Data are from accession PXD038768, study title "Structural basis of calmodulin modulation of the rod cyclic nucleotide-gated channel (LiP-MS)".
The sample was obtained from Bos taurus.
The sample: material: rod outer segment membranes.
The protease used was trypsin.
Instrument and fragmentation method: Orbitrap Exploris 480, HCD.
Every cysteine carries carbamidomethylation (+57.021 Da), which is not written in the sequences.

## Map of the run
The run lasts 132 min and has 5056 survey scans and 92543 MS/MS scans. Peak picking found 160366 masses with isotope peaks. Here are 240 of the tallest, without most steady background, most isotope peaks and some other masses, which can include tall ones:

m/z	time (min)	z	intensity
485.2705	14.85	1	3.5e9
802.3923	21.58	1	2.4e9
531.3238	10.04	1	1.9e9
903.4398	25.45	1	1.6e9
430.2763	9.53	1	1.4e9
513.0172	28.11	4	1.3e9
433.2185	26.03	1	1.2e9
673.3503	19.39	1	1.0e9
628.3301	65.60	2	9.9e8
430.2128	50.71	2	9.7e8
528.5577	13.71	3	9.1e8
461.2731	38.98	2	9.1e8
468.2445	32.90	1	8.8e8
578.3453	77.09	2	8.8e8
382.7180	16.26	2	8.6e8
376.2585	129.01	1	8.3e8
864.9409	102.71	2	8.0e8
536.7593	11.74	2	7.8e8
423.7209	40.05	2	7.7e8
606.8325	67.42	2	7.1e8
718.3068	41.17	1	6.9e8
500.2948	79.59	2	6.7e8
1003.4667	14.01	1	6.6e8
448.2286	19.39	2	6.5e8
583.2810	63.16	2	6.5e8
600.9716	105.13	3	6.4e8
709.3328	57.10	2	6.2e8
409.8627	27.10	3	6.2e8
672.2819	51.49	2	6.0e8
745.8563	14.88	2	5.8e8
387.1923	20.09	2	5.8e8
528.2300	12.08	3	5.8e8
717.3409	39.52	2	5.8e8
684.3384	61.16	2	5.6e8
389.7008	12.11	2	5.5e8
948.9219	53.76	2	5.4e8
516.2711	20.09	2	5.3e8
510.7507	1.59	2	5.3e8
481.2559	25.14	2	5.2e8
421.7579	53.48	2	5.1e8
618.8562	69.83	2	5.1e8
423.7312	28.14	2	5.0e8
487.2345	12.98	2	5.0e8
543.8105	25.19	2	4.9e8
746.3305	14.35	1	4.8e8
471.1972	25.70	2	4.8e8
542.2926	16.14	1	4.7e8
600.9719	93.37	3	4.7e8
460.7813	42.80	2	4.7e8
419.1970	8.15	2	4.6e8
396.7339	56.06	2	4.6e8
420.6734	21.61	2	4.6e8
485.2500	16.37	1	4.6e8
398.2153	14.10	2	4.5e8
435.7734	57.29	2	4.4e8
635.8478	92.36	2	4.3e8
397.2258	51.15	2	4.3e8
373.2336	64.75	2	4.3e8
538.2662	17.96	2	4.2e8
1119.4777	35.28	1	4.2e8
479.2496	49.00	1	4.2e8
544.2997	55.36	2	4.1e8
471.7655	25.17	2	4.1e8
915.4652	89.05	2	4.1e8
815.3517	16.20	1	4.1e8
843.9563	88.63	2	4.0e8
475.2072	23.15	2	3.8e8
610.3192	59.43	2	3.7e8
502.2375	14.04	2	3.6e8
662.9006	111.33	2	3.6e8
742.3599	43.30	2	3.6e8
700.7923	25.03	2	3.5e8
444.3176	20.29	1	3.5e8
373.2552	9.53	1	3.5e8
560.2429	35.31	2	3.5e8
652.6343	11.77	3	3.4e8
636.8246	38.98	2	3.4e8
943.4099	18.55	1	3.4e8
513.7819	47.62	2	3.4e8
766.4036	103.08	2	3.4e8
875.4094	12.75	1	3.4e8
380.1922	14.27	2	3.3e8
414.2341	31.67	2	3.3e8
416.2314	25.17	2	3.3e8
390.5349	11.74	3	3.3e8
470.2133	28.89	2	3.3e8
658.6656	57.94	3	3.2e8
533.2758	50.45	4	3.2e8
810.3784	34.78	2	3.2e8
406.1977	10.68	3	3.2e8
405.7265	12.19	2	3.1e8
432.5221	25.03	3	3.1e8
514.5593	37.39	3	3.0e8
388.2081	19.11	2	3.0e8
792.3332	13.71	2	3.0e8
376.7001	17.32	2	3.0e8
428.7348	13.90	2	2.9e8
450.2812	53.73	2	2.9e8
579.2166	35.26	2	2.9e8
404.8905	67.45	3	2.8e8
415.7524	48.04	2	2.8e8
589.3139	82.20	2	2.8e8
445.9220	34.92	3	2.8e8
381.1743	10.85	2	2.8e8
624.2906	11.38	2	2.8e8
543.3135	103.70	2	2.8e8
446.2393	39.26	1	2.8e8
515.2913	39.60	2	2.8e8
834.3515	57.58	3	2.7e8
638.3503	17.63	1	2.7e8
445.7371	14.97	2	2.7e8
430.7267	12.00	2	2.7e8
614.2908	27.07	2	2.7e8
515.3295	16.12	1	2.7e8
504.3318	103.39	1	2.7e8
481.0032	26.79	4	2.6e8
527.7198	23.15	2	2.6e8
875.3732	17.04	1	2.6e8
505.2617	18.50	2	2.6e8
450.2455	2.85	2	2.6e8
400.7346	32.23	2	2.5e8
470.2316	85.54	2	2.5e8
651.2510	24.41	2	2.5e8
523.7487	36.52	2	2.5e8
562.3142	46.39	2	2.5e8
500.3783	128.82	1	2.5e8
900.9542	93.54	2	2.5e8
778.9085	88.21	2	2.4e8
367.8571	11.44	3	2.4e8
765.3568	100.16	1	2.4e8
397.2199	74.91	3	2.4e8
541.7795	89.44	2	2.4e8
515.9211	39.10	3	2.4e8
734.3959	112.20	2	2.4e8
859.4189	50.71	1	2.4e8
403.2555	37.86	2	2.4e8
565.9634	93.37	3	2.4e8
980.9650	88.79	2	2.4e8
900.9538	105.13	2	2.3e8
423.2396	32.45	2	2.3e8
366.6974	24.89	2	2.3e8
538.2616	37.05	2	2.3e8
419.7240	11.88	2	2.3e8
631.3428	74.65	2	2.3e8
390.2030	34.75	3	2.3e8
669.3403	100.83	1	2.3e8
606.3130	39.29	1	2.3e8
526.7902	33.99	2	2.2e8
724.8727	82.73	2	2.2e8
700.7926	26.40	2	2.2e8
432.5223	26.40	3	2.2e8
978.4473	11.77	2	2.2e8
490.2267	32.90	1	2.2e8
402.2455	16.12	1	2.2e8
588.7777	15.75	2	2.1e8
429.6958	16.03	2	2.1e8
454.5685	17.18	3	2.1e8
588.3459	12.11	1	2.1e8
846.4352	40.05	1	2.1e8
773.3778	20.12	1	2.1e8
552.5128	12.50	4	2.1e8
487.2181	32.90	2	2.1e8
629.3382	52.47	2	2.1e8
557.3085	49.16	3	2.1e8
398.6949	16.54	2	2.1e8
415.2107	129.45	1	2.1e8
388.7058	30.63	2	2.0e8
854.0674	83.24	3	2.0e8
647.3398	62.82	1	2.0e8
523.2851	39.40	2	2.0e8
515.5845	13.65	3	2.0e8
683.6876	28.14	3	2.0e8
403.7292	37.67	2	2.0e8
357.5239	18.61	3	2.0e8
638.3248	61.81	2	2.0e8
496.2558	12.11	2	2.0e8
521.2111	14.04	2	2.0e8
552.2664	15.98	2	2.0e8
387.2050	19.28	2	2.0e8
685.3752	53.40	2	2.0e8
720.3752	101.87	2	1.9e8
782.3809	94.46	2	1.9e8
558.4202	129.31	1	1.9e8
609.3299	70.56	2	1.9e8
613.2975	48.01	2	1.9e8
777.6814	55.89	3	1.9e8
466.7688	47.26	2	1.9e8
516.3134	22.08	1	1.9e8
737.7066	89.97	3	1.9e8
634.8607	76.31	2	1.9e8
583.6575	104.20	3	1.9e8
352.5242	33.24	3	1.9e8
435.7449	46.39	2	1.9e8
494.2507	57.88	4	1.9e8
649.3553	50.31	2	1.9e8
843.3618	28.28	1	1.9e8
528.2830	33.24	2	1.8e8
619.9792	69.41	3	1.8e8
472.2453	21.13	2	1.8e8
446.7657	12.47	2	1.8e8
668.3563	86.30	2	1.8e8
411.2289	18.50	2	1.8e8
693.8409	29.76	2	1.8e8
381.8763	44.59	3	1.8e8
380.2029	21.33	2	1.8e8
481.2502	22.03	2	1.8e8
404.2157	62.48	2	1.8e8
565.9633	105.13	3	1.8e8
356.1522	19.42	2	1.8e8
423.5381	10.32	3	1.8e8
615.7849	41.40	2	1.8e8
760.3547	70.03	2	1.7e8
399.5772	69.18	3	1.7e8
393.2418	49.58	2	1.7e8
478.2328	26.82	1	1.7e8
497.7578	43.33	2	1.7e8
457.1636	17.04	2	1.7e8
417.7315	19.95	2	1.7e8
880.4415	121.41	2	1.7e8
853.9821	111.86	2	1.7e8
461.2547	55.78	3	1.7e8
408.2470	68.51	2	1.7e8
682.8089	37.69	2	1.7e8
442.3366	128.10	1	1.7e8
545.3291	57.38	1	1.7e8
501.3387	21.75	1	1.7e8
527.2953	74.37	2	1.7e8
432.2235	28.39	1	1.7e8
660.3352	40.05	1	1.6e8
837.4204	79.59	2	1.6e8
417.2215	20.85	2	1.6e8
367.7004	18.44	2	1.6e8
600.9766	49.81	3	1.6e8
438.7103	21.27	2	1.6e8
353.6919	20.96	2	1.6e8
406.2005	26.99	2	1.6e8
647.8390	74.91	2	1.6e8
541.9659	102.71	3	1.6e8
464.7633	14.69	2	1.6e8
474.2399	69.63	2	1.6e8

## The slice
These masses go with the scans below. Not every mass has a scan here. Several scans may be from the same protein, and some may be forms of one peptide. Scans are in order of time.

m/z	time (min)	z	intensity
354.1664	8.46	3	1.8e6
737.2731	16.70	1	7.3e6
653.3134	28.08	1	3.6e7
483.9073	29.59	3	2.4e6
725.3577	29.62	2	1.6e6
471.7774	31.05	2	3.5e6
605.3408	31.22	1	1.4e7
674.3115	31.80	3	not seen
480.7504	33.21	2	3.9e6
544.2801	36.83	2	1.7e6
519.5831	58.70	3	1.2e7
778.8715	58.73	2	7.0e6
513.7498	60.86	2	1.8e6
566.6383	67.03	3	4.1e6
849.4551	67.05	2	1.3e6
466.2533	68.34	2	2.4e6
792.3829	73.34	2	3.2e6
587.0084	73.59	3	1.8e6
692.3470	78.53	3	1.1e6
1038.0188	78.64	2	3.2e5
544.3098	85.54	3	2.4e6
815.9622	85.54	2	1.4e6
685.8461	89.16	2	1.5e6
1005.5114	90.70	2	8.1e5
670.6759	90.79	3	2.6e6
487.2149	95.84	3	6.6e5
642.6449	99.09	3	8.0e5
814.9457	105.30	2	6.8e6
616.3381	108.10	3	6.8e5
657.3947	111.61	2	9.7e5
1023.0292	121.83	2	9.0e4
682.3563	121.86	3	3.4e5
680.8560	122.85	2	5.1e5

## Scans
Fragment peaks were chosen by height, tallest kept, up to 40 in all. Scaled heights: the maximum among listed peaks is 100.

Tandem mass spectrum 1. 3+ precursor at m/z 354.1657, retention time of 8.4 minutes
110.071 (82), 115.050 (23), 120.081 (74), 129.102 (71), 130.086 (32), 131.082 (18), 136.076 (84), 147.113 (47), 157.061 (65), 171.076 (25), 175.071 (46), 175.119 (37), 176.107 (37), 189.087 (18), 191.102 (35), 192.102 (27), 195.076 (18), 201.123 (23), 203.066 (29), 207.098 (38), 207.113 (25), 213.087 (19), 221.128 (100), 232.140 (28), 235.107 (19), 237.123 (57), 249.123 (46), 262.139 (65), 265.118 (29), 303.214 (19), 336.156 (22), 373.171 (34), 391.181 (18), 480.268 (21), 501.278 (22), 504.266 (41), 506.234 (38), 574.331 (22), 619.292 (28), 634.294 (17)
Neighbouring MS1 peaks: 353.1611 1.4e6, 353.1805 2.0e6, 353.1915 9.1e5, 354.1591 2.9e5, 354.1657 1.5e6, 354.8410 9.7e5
Likeliest peptide: none found

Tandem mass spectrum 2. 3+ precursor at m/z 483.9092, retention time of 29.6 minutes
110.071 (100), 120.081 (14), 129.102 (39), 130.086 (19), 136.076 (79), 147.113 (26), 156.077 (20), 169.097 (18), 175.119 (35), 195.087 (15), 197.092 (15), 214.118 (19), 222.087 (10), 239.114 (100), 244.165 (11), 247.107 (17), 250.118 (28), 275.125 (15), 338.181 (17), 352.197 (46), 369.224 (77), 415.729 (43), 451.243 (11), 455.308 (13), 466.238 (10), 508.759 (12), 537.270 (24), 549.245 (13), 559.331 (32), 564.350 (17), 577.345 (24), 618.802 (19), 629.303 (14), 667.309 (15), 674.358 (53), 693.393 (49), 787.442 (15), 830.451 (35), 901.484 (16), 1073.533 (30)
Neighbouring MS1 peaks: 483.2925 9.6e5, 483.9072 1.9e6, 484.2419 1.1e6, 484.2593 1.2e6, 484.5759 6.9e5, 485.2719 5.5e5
Likeliest peptide: VNYGDNIDQQRK (secure, 99%)
From: Beta-galactosidase (GLB1L2, A0ABI0P643)
Peak assignments: 136.08 (Y immonium); 674.36 (y(5)); 129.10 (y(1)-H2O); 559.33 (y(4)); 1073.53 (y(9)); 147.11 (y(1)); 537.27 (y(9)++); 214.12 (b(2)); 130.09 (y(1)-NH3); 618.80 (y(10)++); 901.48 (y(7)); 667.31 (y(11)-NH3++); 197.09 (b(2)-NH3); 787.44 (y(6)); 508.76 (y(8)++); 451.24 (y(7)++)

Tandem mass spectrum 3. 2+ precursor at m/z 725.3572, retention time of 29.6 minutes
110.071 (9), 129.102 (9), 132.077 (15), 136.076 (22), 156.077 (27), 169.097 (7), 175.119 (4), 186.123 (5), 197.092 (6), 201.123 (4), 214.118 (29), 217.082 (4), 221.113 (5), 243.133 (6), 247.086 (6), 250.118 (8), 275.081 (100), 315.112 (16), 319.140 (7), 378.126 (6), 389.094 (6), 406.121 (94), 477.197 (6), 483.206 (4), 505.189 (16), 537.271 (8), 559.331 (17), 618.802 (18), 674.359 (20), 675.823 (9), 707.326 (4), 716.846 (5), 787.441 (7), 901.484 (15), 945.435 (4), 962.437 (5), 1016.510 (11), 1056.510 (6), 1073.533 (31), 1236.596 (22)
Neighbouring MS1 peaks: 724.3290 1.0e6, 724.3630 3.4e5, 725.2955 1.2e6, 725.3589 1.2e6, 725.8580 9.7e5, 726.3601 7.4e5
The same neutral mass as scan 2, at another charge and at about the same time. Shared peaks include that scan's b(2), y(4), y(5), y(6), y(7), y(9), y(9)++ and y(10)++.
Likeliest peptide: VNYGDNIDQQRK (secure, 99%)
From: Beta-galactosidase (GLB1L2, A0ABI0P643)
Peak assignments: 1073.53 (y(9)); 214.12 (b(2)); 136.08 (Y immonium); 1236.60 (y(10)); 674.36 (y(5)); 618.80 (y(10)++); 559.33 (y(4)); 901.48 (y(7)); 1016.51 (y(8)); 675.82 (y(11)++); 129.10 (y(1)-H2O); 537.27 (y(9)++); 787.44 (y(6)); 197.09 (b(2)-NH3); 1056.51 (y(9)-NH3); 186.12 (a(2)); 716.85 (p-NH3++)

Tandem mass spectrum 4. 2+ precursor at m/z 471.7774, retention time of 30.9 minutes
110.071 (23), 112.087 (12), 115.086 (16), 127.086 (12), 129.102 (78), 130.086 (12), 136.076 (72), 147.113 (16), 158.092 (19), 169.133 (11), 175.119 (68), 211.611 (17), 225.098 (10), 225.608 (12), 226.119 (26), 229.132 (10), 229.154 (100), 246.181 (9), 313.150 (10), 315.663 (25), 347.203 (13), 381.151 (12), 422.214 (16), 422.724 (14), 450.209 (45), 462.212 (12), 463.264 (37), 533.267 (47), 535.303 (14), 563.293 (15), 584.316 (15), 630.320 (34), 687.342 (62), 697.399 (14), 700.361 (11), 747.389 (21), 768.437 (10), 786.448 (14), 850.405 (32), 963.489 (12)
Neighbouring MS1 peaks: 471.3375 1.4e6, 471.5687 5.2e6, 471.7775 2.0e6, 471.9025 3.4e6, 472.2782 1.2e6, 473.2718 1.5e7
Likeliest peptide: RAQDILAR (secure, 98%)
From: Sodium/potassium-transporting ATPase subunit alpha-2 (ATP1A2, A2VDL6)
Peak assignments: 175.12 (y(1)); 463.26 (p-NH3++); 158.09 (y(1)-NH3); 584.32 (b(5)); 786.45 (y(7)); 697.40 (b(6)); 112.09 (R-NH3 immonium); 229.13 (y(2)-NH3); 768.44 (b(7))

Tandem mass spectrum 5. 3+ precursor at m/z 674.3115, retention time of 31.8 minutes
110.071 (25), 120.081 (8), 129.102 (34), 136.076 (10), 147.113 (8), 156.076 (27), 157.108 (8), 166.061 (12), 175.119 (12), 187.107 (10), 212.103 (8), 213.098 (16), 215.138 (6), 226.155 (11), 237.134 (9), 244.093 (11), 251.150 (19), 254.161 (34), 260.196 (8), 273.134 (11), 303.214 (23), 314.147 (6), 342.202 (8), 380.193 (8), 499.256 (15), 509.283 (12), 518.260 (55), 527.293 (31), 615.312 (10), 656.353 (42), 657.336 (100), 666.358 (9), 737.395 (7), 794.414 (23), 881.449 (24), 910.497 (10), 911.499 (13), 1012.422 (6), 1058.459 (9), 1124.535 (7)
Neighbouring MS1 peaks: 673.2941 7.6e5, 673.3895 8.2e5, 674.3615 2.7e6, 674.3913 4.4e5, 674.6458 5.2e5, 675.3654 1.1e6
Likeliest peptide: IHEADTTEDQSGATFDKR (secure, 99%)
From: Sodium/potassium-transporting ATPase subunit alpha-2 (ATP1A2, A2VDL6)
Peak assignments: 110.07 (H immonium); 881.45 (y(8)); 303.21 (y(2)); 794.41 (y(7)); 251.15 (b(2)); 175.12 (y(1)); 666.36 (y(5)); 380.19 (b(3)); 120.08 (F immonium); 157.11 (y(1)-H2O); 737.40 (y(6)); 1124.54 (y(10)); 1012.42 (b(9))

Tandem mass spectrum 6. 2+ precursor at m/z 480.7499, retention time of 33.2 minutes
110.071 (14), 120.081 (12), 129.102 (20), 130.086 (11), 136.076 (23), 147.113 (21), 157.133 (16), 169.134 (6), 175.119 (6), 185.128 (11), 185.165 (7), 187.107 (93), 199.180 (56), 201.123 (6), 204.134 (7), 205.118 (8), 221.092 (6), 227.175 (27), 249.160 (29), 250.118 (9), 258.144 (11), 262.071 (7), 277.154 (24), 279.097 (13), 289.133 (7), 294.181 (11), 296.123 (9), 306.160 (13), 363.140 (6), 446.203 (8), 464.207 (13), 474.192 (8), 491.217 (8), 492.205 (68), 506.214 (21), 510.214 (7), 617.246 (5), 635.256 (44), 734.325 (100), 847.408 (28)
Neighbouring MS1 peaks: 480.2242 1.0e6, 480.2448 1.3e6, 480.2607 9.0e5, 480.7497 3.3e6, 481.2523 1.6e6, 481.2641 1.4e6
Likeliest peptide: ILVENCGR (probable, 95%)
From: Beta-galactosidase (GLB1L2, A0ABI0P643)
Peak assignments: 734.33 (y(6)); 199.18 (a(2)); 635.26 (y(5)); 847.41 (y(7)); 227.18 (b(2)); 506.21 (y(4)); 175.12 (y(1)); 617.25 (y(5)-H2O)

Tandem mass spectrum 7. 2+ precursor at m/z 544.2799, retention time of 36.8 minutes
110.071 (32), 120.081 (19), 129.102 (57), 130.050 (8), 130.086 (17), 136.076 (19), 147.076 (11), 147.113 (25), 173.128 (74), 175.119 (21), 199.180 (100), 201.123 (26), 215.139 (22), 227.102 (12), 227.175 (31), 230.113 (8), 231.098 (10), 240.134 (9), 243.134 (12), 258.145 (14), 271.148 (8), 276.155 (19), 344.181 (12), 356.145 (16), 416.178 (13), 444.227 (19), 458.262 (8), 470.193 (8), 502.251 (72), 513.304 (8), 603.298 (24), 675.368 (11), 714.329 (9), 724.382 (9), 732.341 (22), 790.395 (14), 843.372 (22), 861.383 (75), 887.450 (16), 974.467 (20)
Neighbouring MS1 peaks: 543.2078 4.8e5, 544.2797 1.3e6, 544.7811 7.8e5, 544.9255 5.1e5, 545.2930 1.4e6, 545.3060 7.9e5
Likeliest peptide: LLEETPEEK (secure, 99%)
From: Platelet-activating factor acetylhydrolase IB subunit alpha2 (PAFAH1B2P68402, P68401)
Peak assignments: 199.18 (a(2)); 861.38 (y(7)); 502.25 (y(4)); 129.10 (y(1)-H2O); 227.18 (b(2)); 147.11 (y(1)); 603.30 (y(5)); 215.14 (int(LE-CO)); 732.34 (y(6)); 843.37 (y(7)-H2O); 974.47 (y(8)); 276.16 (y(2)); 130.09 (y(1)-NH3); 356.15 (int(PEE)); 258.15 (y(2)-H2O); 243.13 (int(LE)); 227.10 (int(PE)); 231.10 (int(ET)); 714.33 (y(6)-H2O)

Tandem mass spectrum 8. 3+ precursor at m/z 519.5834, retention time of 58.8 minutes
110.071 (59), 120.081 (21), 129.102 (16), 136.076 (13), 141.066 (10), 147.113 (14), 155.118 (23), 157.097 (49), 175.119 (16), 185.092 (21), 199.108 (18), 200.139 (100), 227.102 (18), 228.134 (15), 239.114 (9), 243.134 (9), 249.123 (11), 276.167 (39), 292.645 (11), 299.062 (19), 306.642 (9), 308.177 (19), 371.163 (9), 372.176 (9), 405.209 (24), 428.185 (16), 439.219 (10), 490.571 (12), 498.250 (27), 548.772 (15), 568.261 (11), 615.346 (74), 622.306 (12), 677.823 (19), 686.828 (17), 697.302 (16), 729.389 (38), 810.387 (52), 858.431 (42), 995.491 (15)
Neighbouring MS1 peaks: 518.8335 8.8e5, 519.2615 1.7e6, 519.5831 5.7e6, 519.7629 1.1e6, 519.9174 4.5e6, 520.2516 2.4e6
Likeliest peptide: SPEFTHENPLETR (secure, 99%)
From: Sodium/potassium-transporting ATPase subunit alpha-2 (ATP1A2, A2VDL6)
Peak assignments: 615.35 (y(5)); 110.07 (H immonium); 157.10 (a(2)); 858.43 (y(7)); 276.17 (y(2)); 729.39 (y(6)); 498.25 (y(8)++); 405.21 (y(3)); 185.09 (b(2)); 120.08 (F immonium); 308.18 (y(5)++); 677.82 (y(11)-H2O++); 227.10 (int(PE)); 199.11 (int(PE-CO)); 686.83 (y(11)++); 175.12 (y(1)); 995.49 (y(8)); 548.77 (y(9)++); 622.31 (y(10)++); 490.57 (y(12)+++); 249.12 (int(FT)); 568.26 (b(10)-NH3++); 243.13 (int(LE)); 239.11 (int(TH))

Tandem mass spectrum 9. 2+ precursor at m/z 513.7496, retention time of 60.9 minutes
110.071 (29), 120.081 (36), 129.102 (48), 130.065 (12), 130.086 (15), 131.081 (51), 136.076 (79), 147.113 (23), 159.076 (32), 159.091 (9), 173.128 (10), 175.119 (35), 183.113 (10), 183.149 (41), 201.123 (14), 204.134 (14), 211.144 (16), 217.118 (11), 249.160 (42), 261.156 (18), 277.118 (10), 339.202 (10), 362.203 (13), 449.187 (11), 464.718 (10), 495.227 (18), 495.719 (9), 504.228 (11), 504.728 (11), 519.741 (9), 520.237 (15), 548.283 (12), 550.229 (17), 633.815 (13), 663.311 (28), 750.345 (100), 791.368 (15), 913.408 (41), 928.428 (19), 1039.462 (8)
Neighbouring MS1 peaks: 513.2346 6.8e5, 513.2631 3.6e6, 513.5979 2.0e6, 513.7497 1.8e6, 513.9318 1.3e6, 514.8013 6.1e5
Likeliest peptide: IYSLEMDR (secure, 99%)
From: Beta-galactosidase (GLB1L2, A0ABI0P643)
Peak assignments: 750.35 (y(6)); 136.08 (Y immonium); 249.16 (a(2)); 913.41 (y(7)); 175.12 (y(1)); 663.31 (y(5)); 550.23 (y(4))

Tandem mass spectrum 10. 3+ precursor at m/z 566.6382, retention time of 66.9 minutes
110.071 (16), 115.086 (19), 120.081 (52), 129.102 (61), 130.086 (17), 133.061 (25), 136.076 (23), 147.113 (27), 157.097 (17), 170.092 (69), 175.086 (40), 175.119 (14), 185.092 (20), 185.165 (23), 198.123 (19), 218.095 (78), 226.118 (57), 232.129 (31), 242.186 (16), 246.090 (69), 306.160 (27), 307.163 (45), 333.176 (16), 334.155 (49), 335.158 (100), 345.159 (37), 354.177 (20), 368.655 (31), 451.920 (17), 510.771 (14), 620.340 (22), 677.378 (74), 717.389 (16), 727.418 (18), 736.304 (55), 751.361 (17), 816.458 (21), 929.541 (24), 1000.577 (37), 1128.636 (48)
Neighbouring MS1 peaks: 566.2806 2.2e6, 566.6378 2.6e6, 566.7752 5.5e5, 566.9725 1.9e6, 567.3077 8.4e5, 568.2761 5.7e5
Likeliest peptide: NMVPQQALVVREGEK (secure, 99%)
From: Sodium/potassium-transporting ATPase subunit alpha-2 (ATP1A2, A2VDL6)
Peak assignments: 218.10 (a(2)); 677.38 (y(12)++); 246.09 (b(2)); 129.10 (y(1)-H2O); 1128.64 (y(10)); 1000.58 (y(9)); 345.16 (b(3)); 147.11 (y(1)); 929.54 (y(8)); 620.34 (y(11)-NH3++); 816.46 (y(7)); 354.18 (int(PQQ)); 130.09 (y(1)-NH3); 751.36 (b(7)-H2O); 451.92 (y(12)+++); 333.18 (y(3)); 717.39 (y(6))

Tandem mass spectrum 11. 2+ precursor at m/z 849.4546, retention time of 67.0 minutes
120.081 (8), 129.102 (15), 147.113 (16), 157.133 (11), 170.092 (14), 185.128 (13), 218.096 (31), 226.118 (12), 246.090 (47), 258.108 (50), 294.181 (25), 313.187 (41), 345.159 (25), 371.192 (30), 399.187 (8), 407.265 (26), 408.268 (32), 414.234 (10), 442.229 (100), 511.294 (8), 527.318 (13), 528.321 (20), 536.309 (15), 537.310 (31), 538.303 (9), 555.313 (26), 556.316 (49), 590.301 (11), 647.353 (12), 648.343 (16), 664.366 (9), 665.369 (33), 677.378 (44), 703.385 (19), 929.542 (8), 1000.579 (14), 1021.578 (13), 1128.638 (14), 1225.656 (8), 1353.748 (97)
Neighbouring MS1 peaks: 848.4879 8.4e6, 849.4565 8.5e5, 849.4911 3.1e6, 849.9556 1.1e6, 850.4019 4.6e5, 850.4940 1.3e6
Same neutral mass as scan 10, at another charge and at about the same time. Recurring here: scan 10's b(2), b(3), y(1), y(8), y(9), y(10) and y(12)++.
Likeliest peptide: NMVPQQALVVREGEK (probable, 90%)
From: Sodium/potassium-transporting ATPase subunit alpha-2 (ATP1A2, A2VDL6)
Peak assignments: 1353.75 (y(12)); 246.09 (b(2)); 677.38 (y(12)++); 313.19 (int(QAL)); 218.10 (a(2)); 345.16 (b(3)); 147.11 (y(1)); 129.10 (y(1)-H2O); 1128.64 (y(10)); 1000.58 (y(9)); 929.54 (y(8))

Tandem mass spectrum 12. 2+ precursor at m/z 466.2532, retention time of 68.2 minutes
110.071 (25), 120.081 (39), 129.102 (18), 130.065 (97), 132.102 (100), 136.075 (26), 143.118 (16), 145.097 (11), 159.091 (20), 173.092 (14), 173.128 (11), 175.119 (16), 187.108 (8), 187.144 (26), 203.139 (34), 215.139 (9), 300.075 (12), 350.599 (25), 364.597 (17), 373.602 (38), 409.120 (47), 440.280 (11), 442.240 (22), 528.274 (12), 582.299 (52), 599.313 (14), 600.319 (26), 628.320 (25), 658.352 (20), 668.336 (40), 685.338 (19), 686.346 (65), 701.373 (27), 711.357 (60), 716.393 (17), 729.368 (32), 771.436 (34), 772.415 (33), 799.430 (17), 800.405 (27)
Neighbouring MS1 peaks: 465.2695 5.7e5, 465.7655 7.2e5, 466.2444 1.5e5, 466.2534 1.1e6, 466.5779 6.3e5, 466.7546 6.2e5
Likeliest peptide: RSPTWTAL (probable, 95%)
From: Sodium/potassium-transporting ATPase subunit alpha-2 (ATP1A2, A2VDL6)
Peak assignments: 132.10 (y(1)); 711.36 (b(6)-H2O); 203.14 (y(2)); 772.42 (a(7)); 729.37 (b(6)); 701.37 (a(6)); 800.41 (b(7)); 628.32 (b(5)); 442.24 (b(4)); 159.09 (W immonium)

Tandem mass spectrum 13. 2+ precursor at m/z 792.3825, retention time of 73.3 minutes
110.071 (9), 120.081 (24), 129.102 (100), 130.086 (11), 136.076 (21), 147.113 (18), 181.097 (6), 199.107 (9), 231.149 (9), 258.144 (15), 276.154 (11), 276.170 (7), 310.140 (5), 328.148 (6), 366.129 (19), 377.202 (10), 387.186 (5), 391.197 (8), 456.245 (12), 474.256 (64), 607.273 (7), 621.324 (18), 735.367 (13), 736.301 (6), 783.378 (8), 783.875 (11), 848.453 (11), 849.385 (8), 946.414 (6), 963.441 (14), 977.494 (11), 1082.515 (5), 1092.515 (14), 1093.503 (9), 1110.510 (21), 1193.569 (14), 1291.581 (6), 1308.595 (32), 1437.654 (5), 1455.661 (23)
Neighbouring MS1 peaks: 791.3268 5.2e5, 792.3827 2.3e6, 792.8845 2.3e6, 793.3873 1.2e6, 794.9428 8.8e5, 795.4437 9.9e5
Likeliest peptide: KFDTDELNFPTEK (secure, 99%)
From: Sodium/potassium-transporting ATPase subunit alpha-2 (ATP1A2, A2VDL6)
Peak assignments: 129.10 (y(1)-H2O); 474.26 (y(4)); 120.08 (F immonium); 1455.66 (y(12)); 1110.51 (b(9)); 147.11 (y(1)); 621.32 (y(5)); 258.14 (y(2)-H2O); 1193.57 (y(10)); 1092.52 (y(9)); 963.44 (b(8)); 735.37 (y(6)); 456.25 (y(4)-H2O); 130.09 (y(1)-NH3); 848.45 (y(7)); 977.49 (y(8)); 783.88 (p-NH3++); 276.15 (y(2)); 377.20 (y(3)); 199.11 (int(PT)); 783.38 (p-H2O++); 391.20 (b(3)); 276.17 (b(2)); 607.27 (b(5)); 1291.58 (b(11)-NH3); 946.41 (b(8)-NH3); 181.10 (int(PT-H2O)); 328.15 (int(PTE)); 1082.52 (a(9)); 1437.65 (b(12)); 310.14 (int(PTE-H2O))

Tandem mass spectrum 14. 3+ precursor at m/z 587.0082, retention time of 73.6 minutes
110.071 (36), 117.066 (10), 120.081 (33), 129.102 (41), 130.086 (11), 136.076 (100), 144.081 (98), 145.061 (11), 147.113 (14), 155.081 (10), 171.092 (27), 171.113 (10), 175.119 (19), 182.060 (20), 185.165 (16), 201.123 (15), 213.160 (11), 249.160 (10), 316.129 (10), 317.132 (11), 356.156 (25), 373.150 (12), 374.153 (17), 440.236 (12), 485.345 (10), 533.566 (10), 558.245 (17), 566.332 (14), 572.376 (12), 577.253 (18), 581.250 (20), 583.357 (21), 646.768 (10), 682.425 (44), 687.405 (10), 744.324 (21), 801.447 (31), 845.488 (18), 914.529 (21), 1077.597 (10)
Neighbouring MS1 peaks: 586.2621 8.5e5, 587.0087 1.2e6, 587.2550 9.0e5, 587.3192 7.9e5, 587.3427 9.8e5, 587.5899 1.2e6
Likeliest peptide: KGIIGNVYLNDSPLKK (secure, 99%)
From: Beta-galactosidase (GLB1L2, A0ABI0P643)
Peak assignments: 136.08 (Y immonium); 682.43 (b(7)); 129.10 (y(1)-H2O); 801.45 (y(7)); 914.53 (y(8)); 583.36 (b(6)); 845.49 (b(8)); 566.33 (b(6)-NH3); 147.11 (y(1)); 572.38 (y(5)); 130.09 (y(1)-NH3); 485.35 (y(4)); 687.41 (y(6)); 1077.60 (y(9))

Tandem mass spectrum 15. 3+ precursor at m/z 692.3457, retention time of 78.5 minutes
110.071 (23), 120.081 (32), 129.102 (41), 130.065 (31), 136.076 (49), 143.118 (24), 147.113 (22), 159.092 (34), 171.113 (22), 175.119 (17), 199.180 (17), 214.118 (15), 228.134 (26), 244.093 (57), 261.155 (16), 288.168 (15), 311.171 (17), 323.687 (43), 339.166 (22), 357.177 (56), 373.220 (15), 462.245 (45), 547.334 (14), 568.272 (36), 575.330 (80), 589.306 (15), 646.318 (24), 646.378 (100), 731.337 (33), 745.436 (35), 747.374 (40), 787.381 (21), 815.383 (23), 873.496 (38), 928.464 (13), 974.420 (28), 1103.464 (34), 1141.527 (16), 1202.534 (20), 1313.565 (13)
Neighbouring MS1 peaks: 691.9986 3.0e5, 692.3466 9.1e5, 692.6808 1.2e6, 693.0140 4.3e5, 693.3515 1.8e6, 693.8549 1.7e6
Likeliest peptide: HGGPIIAVQVENEYGSYNK (secure, 99%)
From: Beta-galactosidase (GLB1L2, A0ABI0P643)
Peak assignments: 575.33 (b(6)); 244.09 (int(EN)); 357.18 (int(QVE)); 136.08 (Y immonium); 462.25 (b(5)); 323.69 (b(7)++); 129.10 (y(1)-H2O); 873.50 (b(9)); 568.27 (y(5)); 745.44 (b(8)); 1103.46 (y(9)); 731.34 (y(6)); 974.42 (y(8)); 228.13 (int(VQ)); 143.12 (int(AV-CO)); 110.07 (H immonium); 339.17 (int(QVE-H2O)); 171.11 (int(AV)); 147.11 (y(1)); 1202.53 (y(10)); 261.16 (y(2)); 373.22 (b(8)++); 288.17 (b(6)++); 547.33 (a(6)); 1313.57 (y(11)-NH3)

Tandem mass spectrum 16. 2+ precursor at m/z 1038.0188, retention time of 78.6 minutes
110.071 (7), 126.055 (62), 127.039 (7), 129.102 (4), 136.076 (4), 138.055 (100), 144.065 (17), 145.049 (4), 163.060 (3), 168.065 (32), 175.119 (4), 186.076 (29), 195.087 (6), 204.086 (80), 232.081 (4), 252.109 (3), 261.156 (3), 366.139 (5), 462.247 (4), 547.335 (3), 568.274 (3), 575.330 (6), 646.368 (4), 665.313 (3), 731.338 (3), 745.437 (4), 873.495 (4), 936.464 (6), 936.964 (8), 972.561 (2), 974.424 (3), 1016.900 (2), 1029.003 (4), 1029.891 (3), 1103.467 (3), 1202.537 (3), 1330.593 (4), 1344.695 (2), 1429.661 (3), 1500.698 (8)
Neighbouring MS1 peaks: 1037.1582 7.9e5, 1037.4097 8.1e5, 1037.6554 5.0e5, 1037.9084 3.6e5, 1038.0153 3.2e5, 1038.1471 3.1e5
Same neutral mass as scan 15, at another charge and at about the same time. The peaks in common include scan 15's b(8), b(9), y(2), y(5), y(6), y(8), y(9) and y(10).
Likeliest peptide: HGGPIIAVQVENEYGSYNK (probable, 90%)
From: Beta-galactosidase (GLB1L2, A0ABI0P643)
Peak assignments: 1500.70 (y(13)); 110.07 (H immonium); 195.09 (b(2)); 575.33 (b(6)); 129.10 (y(1)-H2O); 646.37 (b(7)); 1330.59 (y(11)); 1029.00 (p-H2O++); 136.08 (Y immonium); 745.44 (b(8)); 873.50 (b(9)); 462.25 (b(5)); 1429.66 (y(12)); 568.27 (y(5)); 547.34 (a(6)); 731.34 (y(6)); 261.16 (y(2)); 1202.54 (y(10)); 1103.47 (y(9)); 974.42 (y(8)); 252.11 (b(3)); 1344.70 (b(13)); 972.56 (b(10))

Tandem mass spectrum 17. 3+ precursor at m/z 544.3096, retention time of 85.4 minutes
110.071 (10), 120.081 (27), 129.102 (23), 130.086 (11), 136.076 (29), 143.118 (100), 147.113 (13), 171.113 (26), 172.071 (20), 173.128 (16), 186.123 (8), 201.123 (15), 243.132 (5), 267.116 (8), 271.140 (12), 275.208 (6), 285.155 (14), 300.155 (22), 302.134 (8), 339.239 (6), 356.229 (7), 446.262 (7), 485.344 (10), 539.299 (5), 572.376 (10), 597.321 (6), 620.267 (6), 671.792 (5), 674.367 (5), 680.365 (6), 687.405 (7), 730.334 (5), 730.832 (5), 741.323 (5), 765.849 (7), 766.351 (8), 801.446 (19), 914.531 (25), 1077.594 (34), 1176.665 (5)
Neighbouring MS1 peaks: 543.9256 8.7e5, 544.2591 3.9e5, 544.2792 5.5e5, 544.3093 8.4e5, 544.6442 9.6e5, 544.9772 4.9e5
Relative to scan 14, the neutral mass is about 128.10 Da lighter. The peaks in common include scan 14's y(1), y(4), y(5), y(6), y(7), y(8) and y(9).
Likeliest peptide: GIIGNVYLNDSPLKK (secure, 99%)
From: Beta-galactosidase (GLB1L2, A0ABI0P643)
Peak assignments: 143.12 (a(2)); 1077.59 (y(9)); 136.08 (Y immonium); 171.11 (b(2)); 914.53 (y(8)); 129.10 (y(1)-H2O); 172.07 (int(GN)); 801.45 (y(7)); 285.16 (int(IGN)); 147.11 (y(1)); 271.14 (int(GNV)); 130.09 (y(1)-NH3); 572.38 (y(5)); 485.34 (y(4)); 687.41 (y(6)); 339.24 (int(PLK)); 275.21 (y(2)); 674.37 (y(12)++); 1176.67 (y(10)); 539.30 (y(9)++)

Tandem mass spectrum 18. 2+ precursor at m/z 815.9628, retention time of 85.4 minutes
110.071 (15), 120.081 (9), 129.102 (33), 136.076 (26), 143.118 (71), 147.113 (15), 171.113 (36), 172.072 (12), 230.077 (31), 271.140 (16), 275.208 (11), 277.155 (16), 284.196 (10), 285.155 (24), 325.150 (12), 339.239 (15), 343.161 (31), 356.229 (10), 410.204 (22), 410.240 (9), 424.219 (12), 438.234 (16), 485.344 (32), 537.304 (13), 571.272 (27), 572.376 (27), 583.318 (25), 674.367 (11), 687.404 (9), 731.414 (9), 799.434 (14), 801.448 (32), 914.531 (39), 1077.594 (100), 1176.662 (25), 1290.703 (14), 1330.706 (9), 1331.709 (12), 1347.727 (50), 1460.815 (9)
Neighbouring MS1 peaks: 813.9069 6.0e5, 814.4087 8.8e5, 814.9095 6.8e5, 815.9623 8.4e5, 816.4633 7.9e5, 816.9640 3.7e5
Same neutral mass as scan 17, in a different charge state and at about the same time. Recurring here: that scan's y(4), y(5), y(6), y(7), y(8), y(9), y(10) and y(12)++.
Likeliest peptide: GIIGNVYLNDSPLKK (secure, 99%)
From: Beta-galactosidase (GLB1L2, A0ABI0P643)
Peak assignments: 1077.59 (y(9)); 143.12 (a(2)); 1347.73 (y(12)); 914.53 (y(8)); 171.11 (b(2)); 129.10 (y(1)-H2O); 485.34 (y(4)); 801.45 (y(7)); 230.08 (int(ND)); 343.16 (int(LND)); 572.38 (y(5)); 136.08 (Y immonium); 1176.66 (y(10)); 285.16 (int(IGN)); 438.23 (b(5)-NH3); 271.14 (int(GNV)); 277.16 (int(YL)); 339.24 (int(PLK)); 147.11 (y(1)); 1290.70 (y(11)); 537.30 (b(6)-NH3); 172.07 (int(GN)); 1331.71 (y(12)-NH3 13C); 275.21 (y(2)); 674.37 (y(12)++); 284.20 (b(3)); 1330.71 (y(12)-NH3); 687.40 (y(6)); 1460.82 (y(13))

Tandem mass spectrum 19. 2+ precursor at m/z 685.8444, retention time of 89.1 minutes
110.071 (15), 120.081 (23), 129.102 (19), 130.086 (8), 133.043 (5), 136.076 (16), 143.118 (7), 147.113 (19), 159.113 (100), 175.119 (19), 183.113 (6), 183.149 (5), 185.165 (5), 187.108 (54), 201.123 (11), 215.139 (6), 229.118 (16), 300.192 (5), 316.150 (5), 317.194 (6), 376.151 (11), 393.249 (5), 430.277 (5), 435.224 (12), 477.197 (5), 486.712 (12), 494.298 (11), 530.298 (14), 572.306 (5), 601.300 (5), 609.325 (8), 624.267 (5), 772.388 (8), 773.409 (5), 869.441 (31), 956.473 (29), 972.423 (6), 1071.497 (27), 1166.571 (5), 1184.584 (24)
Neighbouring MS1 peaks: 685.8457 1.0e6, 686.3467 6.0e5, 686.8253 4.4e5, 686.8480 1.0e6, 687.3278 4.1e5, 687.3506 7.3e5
Likeliest peptide: SVLDSPYDTFVK (secure, 99%)
From: Beta-galactosidase (GLB1L2, A0ABI0P643)
Peak assignments: 159.11 (a(2)); 187.11 (b(2)); 869.44 (y(7)); 956.47 (y(8)); 1071.50 (y(9)); 1184.58 (y(10)); 120.08 (F immonium); 129.10 (y(1)-H2O); 147.11 (y(1)); 136.08 (Y immonium); 229.12 (int(LD)); 435.22 (y(7)++); 376.15 (int(PYD)); 201.12 (int(LD-CO)); 494.30 (y(4)); 772.39 (y(6)); 130.09 (y(1)-NH3); 609.33 (y(5)); 393.25 (y(3)); 300.19 (b(3)); 624.27 (int(PYDTF)); 316.15 (int(LDS)); 1166.57 (y(10)-H2O); 477.20 (int(PYDT))

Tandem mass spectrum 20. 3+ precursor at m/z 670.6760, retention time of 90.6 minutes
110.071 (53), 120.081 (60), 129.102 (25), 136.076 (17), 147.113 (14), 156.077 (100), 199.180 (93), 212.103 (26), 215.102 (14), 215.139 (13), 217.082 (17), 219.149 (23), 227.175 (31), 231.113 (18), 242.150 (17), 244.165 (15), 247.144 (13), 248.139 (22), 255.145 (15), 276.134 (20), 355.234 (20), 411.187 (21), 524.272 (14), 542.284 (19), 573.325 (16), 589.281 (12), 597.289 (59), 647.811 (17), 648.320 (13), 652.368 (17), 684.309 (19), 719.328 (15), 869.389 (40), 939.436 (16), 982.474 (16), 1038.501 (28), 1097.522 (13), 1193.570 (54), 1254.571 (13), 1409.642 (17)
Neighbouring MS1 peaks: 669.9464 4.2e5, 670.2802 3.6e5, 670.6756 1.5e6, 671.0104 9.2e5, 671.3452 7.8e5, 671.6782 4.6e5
Likeliest peptide: IIQFVDTPNLGQHEYVH (secure, 99%)
From: Beta-galactosidase (GLB1L2, A0ABI0P643)
Peak assignments: 156.08 (y(1)); 199.18 (a(2)); 120.08 (F immonium); 597.29 (y(10)++); 1193.57 (y(10)); 110.07 (H immonium); 869.39 (y(7)); 227.18 (b(2)); 212.10 (int(PN)); 219.15 (int(FV-CO)); 248.14 (int(QF-CO)); 355.23 (b(3)); 276.13 (int(QF)); 684.31 (y(5)); 647.81 (y(11)++); 136.08 (Y immonium); 217.08 (int(DT)); 1409.64 (y(12)); 242.15 (int(IQ)); 982.47 (y(8)); 255.15 (y(2)); 215.10 (int(VD)); 247.14 (int(FV))

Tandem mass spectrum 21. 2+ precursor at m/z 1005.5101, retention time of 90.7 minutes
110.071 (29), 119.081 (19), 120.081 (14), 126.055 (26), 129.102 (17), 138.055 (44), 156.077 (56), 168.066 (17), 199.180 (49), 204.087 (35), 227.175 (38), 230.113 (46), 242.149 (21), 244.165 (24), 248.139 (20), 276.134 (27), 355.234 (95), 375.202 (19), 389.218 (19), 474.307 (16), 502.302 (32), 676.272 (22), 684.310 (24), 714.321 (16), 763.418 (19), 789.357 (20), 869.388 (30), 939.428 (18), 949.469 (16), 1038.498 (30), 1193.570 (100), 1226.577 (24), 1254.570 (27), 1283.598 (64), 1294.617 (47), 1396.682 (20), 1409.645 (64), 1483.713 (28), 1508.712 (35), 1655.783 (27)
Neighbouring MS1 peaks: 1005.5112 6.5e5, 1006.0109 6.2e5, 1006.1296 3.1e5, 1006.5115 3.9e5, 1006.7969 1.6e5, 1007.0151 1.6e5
The same neutral mass as scan 20, at another charge and at about the same time. Recurring here: scan 20's b(2), b(3), y(1), y(5), y(7), y(10) and y(12).
Likeliest peptide: IIQFVDTPNLGQHEYVH (secure, 99%)
From: Beta-galactosidase (GLB1L2, A0ABI0P643)
Peak assignments: 1193.57 (y(10)); 355.23 (b(3)); 1409.65 (y(12)); 156.08 (y(1)); 199.18 (a(2)); 1294.62 (y(11)); 227.18 (b(2)); 1508.71 (y(13)); 502.30 (b(4)); 869.39 (y(7)); 110.07 (H immonium); 276.13 (int(QF)); 1655.78 (y(14)); 684.31 (y(5)); 242.15 (int(IQ)); 248.14 (int(QF-CO)); 389.22 (int(IQF)); 375.20 (int(QFV)); 474.31 (a(4)); 120.08 (F immonium)

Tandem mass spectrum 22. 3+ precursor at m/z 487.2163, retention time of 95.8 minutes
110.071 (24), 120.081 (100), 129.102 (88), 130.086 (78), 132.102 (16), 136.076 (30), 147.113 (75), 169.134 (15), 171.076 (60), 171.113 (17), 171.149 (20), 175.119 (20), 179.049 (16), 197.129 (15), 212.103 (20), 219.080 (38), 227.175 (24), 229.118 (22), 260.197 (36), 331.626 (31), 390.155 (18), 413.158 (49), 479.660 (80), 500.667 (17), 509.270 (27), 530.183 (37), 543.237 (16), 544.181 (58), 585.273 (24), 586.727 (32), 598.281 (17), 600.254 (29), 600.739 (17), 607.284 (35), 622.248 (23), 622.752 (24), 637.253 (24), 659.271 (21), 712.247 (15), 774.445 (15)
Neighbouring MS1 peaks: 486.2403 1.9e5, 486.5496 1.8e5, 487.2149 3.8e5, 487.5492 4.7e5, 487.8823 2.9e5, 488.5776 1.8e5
Likeliest peptide: DMTSEQLDEILK with a potassium ion in place of a proton (+37.956 Da); the site is not settled (uncertain, 40%)
From: Sodium/potassium-transporting ATPase subunit alpha-2 (ATP1A2, A2VDL6), if the peptide is right
Peak assignments: 129.10 (y(1)-H2O); 130.09 (y(1)-NH3); 147.11 (y(1)); 219.08 (a(2)); 260.20 (y(2)); 607.28 (y(10)++); 598.28 (y(10)-H2O++)

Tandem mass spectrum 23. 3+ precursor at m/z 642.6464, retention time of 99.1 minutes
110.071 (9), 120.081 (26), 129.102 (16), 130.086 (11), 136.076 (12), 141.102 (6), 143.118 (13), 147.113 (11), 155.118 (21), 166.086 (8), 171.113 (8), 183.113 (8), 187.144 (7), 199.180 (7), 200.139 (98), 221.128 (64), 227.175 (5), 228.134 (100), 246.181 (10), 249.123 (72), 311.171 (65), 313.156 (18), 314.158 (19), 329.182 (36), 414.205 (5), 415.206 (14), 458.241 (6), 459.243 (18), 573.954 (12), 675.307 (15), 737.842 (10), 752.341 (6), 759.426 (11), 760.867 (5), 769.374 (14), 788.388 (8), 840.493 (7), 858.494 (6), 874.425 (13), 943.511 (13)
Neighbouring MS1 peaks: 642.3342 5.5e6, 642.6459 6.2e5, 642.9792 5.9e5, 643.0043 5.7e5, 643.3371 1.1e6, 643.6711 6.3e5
Likeliest peptide: M(+15.99)QINAEEVVVGDLVEVK with a calcium ion in place of two protons (+37.947 Da); the site is not settled (uncertain, 40%)
From: Sodium/potassium-transporting ATPase subunit alpha-2 (ATP1A2, A2VDL6), if the peptide is right
Peak assignments: 129.10 (y(1)-H2O); 769.37 (y(14)++); 147.11 (y(1)); 759.43 (y(7)); 130.09 (y(1)-NH3); 246.18 (y(2)); 858.49 (y(8)); 760.87 (y(14)-NH3++)

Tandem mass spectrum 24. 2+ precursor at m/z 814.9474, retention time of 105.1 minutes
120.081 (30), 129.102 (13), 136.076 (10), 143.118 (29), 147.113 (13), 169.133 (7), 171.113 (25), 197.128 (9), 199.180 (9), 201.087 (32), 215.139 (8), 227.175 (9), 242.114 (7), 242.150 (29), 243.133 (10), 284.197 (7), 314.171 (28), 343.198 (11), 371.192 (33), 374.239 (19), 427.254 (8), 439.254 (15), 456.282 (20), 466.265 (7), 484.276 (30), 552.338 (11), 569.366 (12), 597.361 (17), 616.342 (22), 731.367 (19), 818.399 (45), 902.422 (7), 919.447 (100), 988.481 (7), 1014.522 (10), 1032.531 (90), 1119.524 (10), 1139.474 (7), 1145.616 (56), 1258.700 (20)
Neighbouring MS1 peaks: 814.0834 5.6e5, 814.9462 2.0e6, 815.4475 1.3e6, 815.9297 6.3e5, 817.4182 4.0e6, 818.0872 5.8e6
Likeliest peptide: GIAELLLTSDNQGGLK (secure, 99%)
From: Beta-galactosidase (GLB1L2, A0ABI0P643)
Peak assignments: 919.45 (y(9)); 1032.53 (y(10)); 1145.62 (y(11)); 818.40 (y(8)); 371.19 (b(4)); 201.09 (int(AE)); 484.28 (b(5)); 143.12 (a(2)); 242.15 (b(3)); 314.17 (int(IAE)); 171.11 (b(2)); 616.34 (y(6)); 1258.70 (y(12)); 456.28 (a(5)); 731.37 (y(7)); 374.24 (y(4)); 597.36 (b(6)); 129.10 (y(1)-H2O); 147.11 (y(1)); 569.37 (a(6)); 343.20 (a(4)); 243.13 (int(EL)); 1014.52 (y(10)-H2O); 199.18 (int(LL-CO)); 227.18 (int(LL)); 197.13 (int(LT-H2O)); 215.14 (int(LT)); 427.25 (int(IAEL)); 466.27 (b(5)-H2O); 902.42 (y(9)-NH3)

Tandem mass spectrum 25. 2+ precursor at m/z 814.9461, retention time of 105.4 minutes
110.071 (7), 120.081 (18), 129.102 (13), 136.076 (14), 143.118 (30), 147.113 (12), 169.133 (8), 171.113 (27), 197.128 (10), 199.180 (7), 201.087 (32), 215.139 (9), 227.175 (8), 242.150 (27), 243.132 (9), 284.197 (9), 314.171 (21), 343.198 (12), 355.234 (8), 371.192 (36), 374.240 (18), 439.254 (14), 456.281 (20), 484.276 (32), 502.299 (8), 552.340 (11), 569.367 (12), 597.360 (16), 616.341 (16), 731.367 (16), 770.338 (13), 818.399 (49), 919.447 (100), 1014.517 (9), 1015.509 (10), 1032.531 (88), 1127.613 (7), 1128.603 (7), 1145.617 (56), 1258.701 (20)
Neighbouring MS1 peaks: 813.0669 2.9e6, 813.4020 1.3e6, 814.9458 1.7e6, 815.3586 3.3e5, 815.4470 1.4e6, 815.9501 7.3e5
Same precursor as scan 24 and at about the same time. The peaks in common include scan 24's y(4), y(6), y(7), y(8), y(9), y(10), y(11) and y(12).
Likeliest peptide: GIAELLLTSDNQGGLK (secure, 99%)
From: Beta-galactosidase (GLB1L2, A0ABI0P643)
Peak assignments: 919.45 (y(9)); 1032.53 (y(10)); 1145.62 (y(11)); 818.40 (y(8)); 371.19 (b(4)); 201.09 (int(AE)); 484.28 (b(5)); 143.12 (a(2)); 171.11 (b(2)); 242.15 (b(3)); 314.17 (int(IAE)); 1258.70 (y(12)); 456.28 (a(5)); 374.24 (y(4)); 731.37 (y(7)); 616.34 (y(6)); 597.36 (b(6)); 129.10 (y(1)-H2O); 343.20 (a(4)); 147.11 (y(1)); 569.37 (a(6)); 197.13 (int(LT-H2O)); 1015.51 (y(10)-NH3); 243.13 (int(EL)); 215.14 (int(LT)); 1014.52 (y(10)-H2O); 502.30 (y(5)); 227.18 (int(LL)); 199.18 (int(LL-CO))

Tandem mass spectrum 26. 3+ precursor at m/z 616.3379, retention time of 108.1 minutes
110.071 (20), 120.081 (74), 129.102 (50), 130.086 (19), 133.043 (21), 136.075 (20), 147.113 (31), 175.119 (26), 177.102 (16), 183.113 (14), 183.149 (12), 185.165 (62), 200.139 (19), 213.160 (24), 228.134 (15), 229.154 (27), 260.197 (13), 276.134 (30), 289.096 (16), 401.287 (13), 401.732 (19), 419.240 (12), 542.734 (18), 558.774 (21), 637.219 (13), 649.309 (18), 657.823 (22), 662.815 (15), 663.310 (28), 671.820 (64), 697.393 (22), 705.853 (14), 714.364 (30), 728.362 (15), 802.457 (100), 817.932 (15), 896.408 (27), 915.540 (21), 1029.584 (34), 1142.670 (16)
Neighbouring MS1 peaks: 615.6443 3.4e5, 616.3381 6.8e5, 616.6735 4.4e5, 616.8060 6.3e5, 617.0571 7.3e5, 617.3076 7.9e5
Likeliest peptide: VLGFCQLNLPSAKFPR (probable, 90%)
From: Sodium/potassium-transporting ATPase subunit alpha-2 (ATP1A2, A2VDL6)
Peak assignments: 802.46 (y(7)); 120.08 (F immonium); 185.17 (a(2)); 1029.58 (y(9)); 175.12 (y(1)); 213.16 (b(2)); 915.54 (y(8)); 133.04 (C(cam) immonium); 401.73 (y(7)++); 1142.67 (y(10)); 817.93 (y(14)++); 419.24 (y(3))

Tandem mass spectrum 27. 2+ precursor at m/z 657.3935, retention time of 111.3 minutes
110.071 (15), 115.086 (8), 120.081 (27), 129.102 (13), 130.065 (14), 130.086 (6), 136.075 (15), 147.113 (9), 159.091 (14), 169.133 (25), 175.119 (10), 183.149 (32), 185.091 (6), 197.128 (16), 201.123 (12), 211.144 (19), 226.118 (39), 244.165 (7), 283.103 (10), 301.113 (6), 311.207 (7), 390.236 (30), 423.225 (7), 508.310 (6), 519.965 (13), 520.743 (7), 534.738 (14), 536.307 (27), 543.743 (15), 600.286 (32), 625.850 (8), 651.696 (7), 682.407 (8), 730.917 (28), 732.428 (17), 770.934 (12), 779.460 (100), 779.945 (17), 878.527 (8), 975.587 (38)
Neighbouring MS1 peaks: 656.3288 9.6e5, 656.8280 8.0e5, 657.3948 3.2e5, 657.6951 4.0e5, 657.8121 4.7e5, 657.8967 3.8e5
Likeliest peptide: GAPLPVPPDLLPK (secure, 99%)
From: Beta-galactosidase (GLB1L2, A0ABI0P643)
Peak assignments: 779.46 (y(7)); 226.12 (b(3)); 975.59 (y(9)); 390.24 (y(7)++); 536.31 (int(PPDLL)); 129.10 (y(1)-H2O); 147.11 (y(1)); 878.53 (y(8)); 682.41 (y(6)); 244.17 (y(2)); 423.23 (int(PPDL)); 130.09 (y(1)-NH3)

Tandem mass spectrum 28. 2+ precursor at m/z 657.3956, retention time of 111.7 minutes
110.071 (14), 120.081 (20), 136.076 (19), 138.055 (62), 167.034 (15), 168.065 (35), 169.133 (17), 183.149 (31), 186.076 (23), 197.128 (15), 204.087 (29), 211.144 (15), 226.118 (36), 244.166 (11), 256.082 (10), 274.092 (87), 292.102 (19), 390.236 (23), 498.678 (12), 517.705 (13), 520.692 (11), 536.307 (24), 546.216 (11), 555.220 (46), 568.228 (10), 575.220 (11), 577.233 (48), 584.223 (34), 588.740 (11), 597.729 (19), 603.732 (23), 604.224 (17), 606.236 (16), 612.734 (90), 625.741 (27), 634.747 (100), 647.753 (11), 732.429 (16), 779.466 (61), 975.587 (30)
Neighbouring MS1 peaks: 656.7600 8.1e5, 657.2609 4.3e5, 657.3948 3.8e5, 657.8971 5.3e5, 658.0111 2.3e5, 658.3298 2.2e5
The same precursor as scan 27 and at about the same time. The peaks in common include that scan's b(3), y(2), y(7), y(7)++ and y(9).
Likeliest peptide: GAPLPVPPDLLPK (uncertain, 60%)
From: Beta-galactosidase (GLB1L2, A0ABI0P643), if the peptide is right
Peak assignments: 779.47 (y(7)); 226.12 (b(3)); 975.59 (y(9)); 390.24 (y(7)++); 244.17 (y(2))

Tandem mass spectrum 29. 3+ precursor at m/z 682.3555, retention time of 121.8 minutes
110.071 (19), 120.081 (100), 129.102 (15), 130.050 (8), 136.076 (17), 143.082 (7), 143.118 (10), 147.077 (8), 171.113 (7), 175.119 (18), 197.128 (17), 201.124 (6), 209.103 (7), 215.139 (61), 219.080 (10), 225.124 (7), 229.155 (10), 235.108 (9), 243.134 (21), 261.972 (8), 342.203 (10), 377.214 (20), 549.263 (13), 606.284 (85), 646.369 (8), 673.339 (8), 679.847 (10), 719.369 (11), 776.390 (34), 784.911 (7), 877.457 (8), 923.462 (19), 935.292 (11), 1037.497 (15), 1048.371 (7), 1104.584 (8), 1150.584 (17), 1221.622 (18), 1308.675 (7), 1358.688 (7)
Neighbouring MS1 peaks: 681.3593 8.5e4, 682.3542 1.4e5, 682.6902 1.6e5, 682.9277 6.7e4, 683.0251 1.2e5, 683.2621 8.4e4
Likeliest peptide: ELFSPLHALNFGIGGDTTR (secure, 99%)
From: Platelet-activating factor acetylhydrolase IB subunit alpha2 (PAFAH1B2P68402, P68401)
Peak assignments: 120.08 (F immonium); 606.28 (y(6)); 215.14 (a(2)); 776.39 (y(8)); 243.13 (b(2)); 377.21 (y(3)); 923.46 (y(9)); 110.07 (H immonium); 1221.62 (y(12)); 175.12 (y(1)); 1150.58 (y(11)); 1037.50 (y(10)); 549.26 (y(5)); 719.37 (y(7)); 143.12 (int(GI-CO)); 679.85 (y(13)++); 235.11 (int(FS)); 877.46 (b(8)-H2O); 646.37 (int(PLHALN)); 1104.58 (b(10)-H2O); 209.10 (int(HA)); 1358.69 (y(13)); 171.11 (int(GI)); 225.12 (b(2)-H2O); 1308.68 (b(12)-H2O); 784.91 (y(15)++)

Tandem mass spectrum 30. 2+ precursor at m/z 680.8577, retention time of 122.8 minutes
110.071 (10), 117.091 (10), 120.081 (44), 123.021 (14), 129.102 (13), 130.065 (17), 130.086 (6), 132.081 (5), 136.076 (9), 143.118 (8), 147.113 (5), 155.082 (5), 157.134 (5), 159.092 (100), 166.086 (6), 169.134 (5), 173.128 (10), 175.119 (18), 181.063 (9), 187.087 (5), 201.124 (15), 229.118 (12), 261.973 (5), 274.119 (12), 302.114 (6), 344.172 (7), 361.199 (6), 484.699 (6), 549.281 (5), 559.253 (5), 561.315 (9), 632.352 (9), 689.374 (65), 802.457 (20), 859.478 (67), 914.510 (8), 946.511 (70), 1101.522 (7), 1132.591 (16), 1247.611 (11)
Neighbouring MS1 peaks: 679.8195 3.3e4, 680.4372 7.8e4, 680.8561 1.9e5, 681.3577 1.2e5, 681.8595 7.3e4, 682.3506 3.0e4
Likeliest peptide: LDWSGLGASLWR (probable, 90%)
From: Beta-galactosidase (GLB1L2, A0ABI0P643)
Peak assignments: 159.09 (W immonium); 946.51 (y(9)); 859.48 (y(8)); 689.37 (y(6)); 802.46 (y(7)); 175.12 (y(1)); 1132.59 (y(10)); 201.12 (a(2)); 274.12 (int(WS)); 229.12 (b(2)); 1247.61 (y(11)); 632.35 (y(5)); 561.32 (y(4)); 344.17 (y(2)-NH3); 302.11 (int(DW)); 361.20 (y(2)); 559.25 (b(5))

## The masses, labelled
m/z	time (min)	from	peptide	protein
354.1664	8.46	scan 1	unassigned	-
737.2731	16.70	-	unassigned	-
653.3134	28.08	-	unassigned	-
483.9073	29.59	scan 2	VNYGDNIDQQRK	GLB1L2
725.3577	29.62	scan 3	VNYGDNIDQQRK	GLB1L2
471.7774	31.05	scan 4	RAQDILAR	ATP1A2
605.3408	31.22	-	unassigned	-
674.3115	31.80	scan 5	IHEADTTEDQSGATFDKR	ATP1A2
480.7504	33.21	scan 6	ILVENCGR	GLB1L2
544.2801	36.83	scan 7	LLEETPEEK	PAFAH1B2P68402
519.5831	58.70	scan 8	SPEFTHENPLETR	ATP1A2
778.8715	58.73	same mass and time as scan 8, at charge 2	SPEFTHENPLETR	ATP1A2
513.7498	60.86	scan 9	IYSLEMDR	GLB1L2
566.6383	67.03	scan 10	NMVPQQALVVREGEK	ATP1A2
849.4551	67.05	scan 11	NMVPQQALVVREGEK	ATP1A2
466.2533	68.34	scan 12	RSPTWTAL	ATP1A2
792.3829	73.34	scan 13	KFDTDELNFPTEK	ATP1A2
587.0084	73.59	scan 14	KGIIGNVYLNDSPLKK	GLB1L2
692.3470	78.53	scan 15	HGGPIIAVQVENEYGSYNK	GLB1L2
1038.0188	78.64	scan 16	HGGPIIAVQVENEYGSYNK	GLB1L2
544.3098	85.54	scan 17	GIIGNVYLNDSPLKK	GLB1L2
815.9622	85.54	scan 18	GIIGNVYLNDSPLKK	GLB1L2
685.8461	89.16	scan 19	SVLDSPYDTFVK	GLB1L2
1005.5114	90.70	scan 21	IIQFVDTPNLGQHEYVH	GLB1L2
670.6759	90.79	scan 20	IIQFVDTPNLGQHEYVH	GLB1L2
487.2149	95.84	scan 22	DMTSEQLDEILK with a potassium ion in place of a proton (+37.956 Da); the site is not settled (only a guess)	ATP1A2, if the peptide is right
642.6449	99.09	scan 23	M(+15.99)QINAEEVVVGDLVEVK, carrying a calcium ion in place of two protons (+37.947 Da) at an undetermined site (only a guess)	ATP1A2, if the peptide is right
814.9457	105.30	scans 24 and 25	GIAELLLTSDNQGGLK	GLB1L2
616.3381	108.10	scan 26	VLGFCQLNLPSAKFPR	ATP1A2
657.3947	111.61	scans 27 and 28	GAPLPVPPDLLPK	GLB1L2
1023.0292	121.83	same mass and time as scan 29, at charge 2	ELFSPLHALNFGIGGDTTR	PAFAH1B2P68402
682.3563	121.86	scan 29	ELFSPLHALNFGIGGDTTR	PAFAH1B2P68402
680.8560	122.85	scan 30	LDWSGLGASLWR	GLB1L2

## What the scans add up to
- Scans 2, 3, 6, 9, 14, 15, 16, 17, 18, 19, 20, 21, 24, 25, 27 and 30: 11 peptides of Beta-galactosidase (GLB1L2, A0ABI0P643). These scans cover residues 45-56, 204-222, 238-253, 385-397, 498-532, 535-542, 571-582 and 635-651 of its 651 residues. Scan 28 may belong here too.
- Scans 4, 5, 8, 10, 11, 12, 13 and 26: 7 peptides of Sodium/potassium-transporting ATPase subunit alpha-2 (ATP1A2, A2VDL6). These scans cover residues 65-72, 161-175, 226-238, 395-419, 549-564 and 567-579 of its 1020 residues. Scans 22 and 23 may belong here too.
- Scans 7 and 29: 2 peptides of Platelet-activating factor acetylhydrolase IB subunit alpha2 (PAFAH1B2P68402, P68401). These scans cover residues 61-79 and 216-224 of its 229 residues.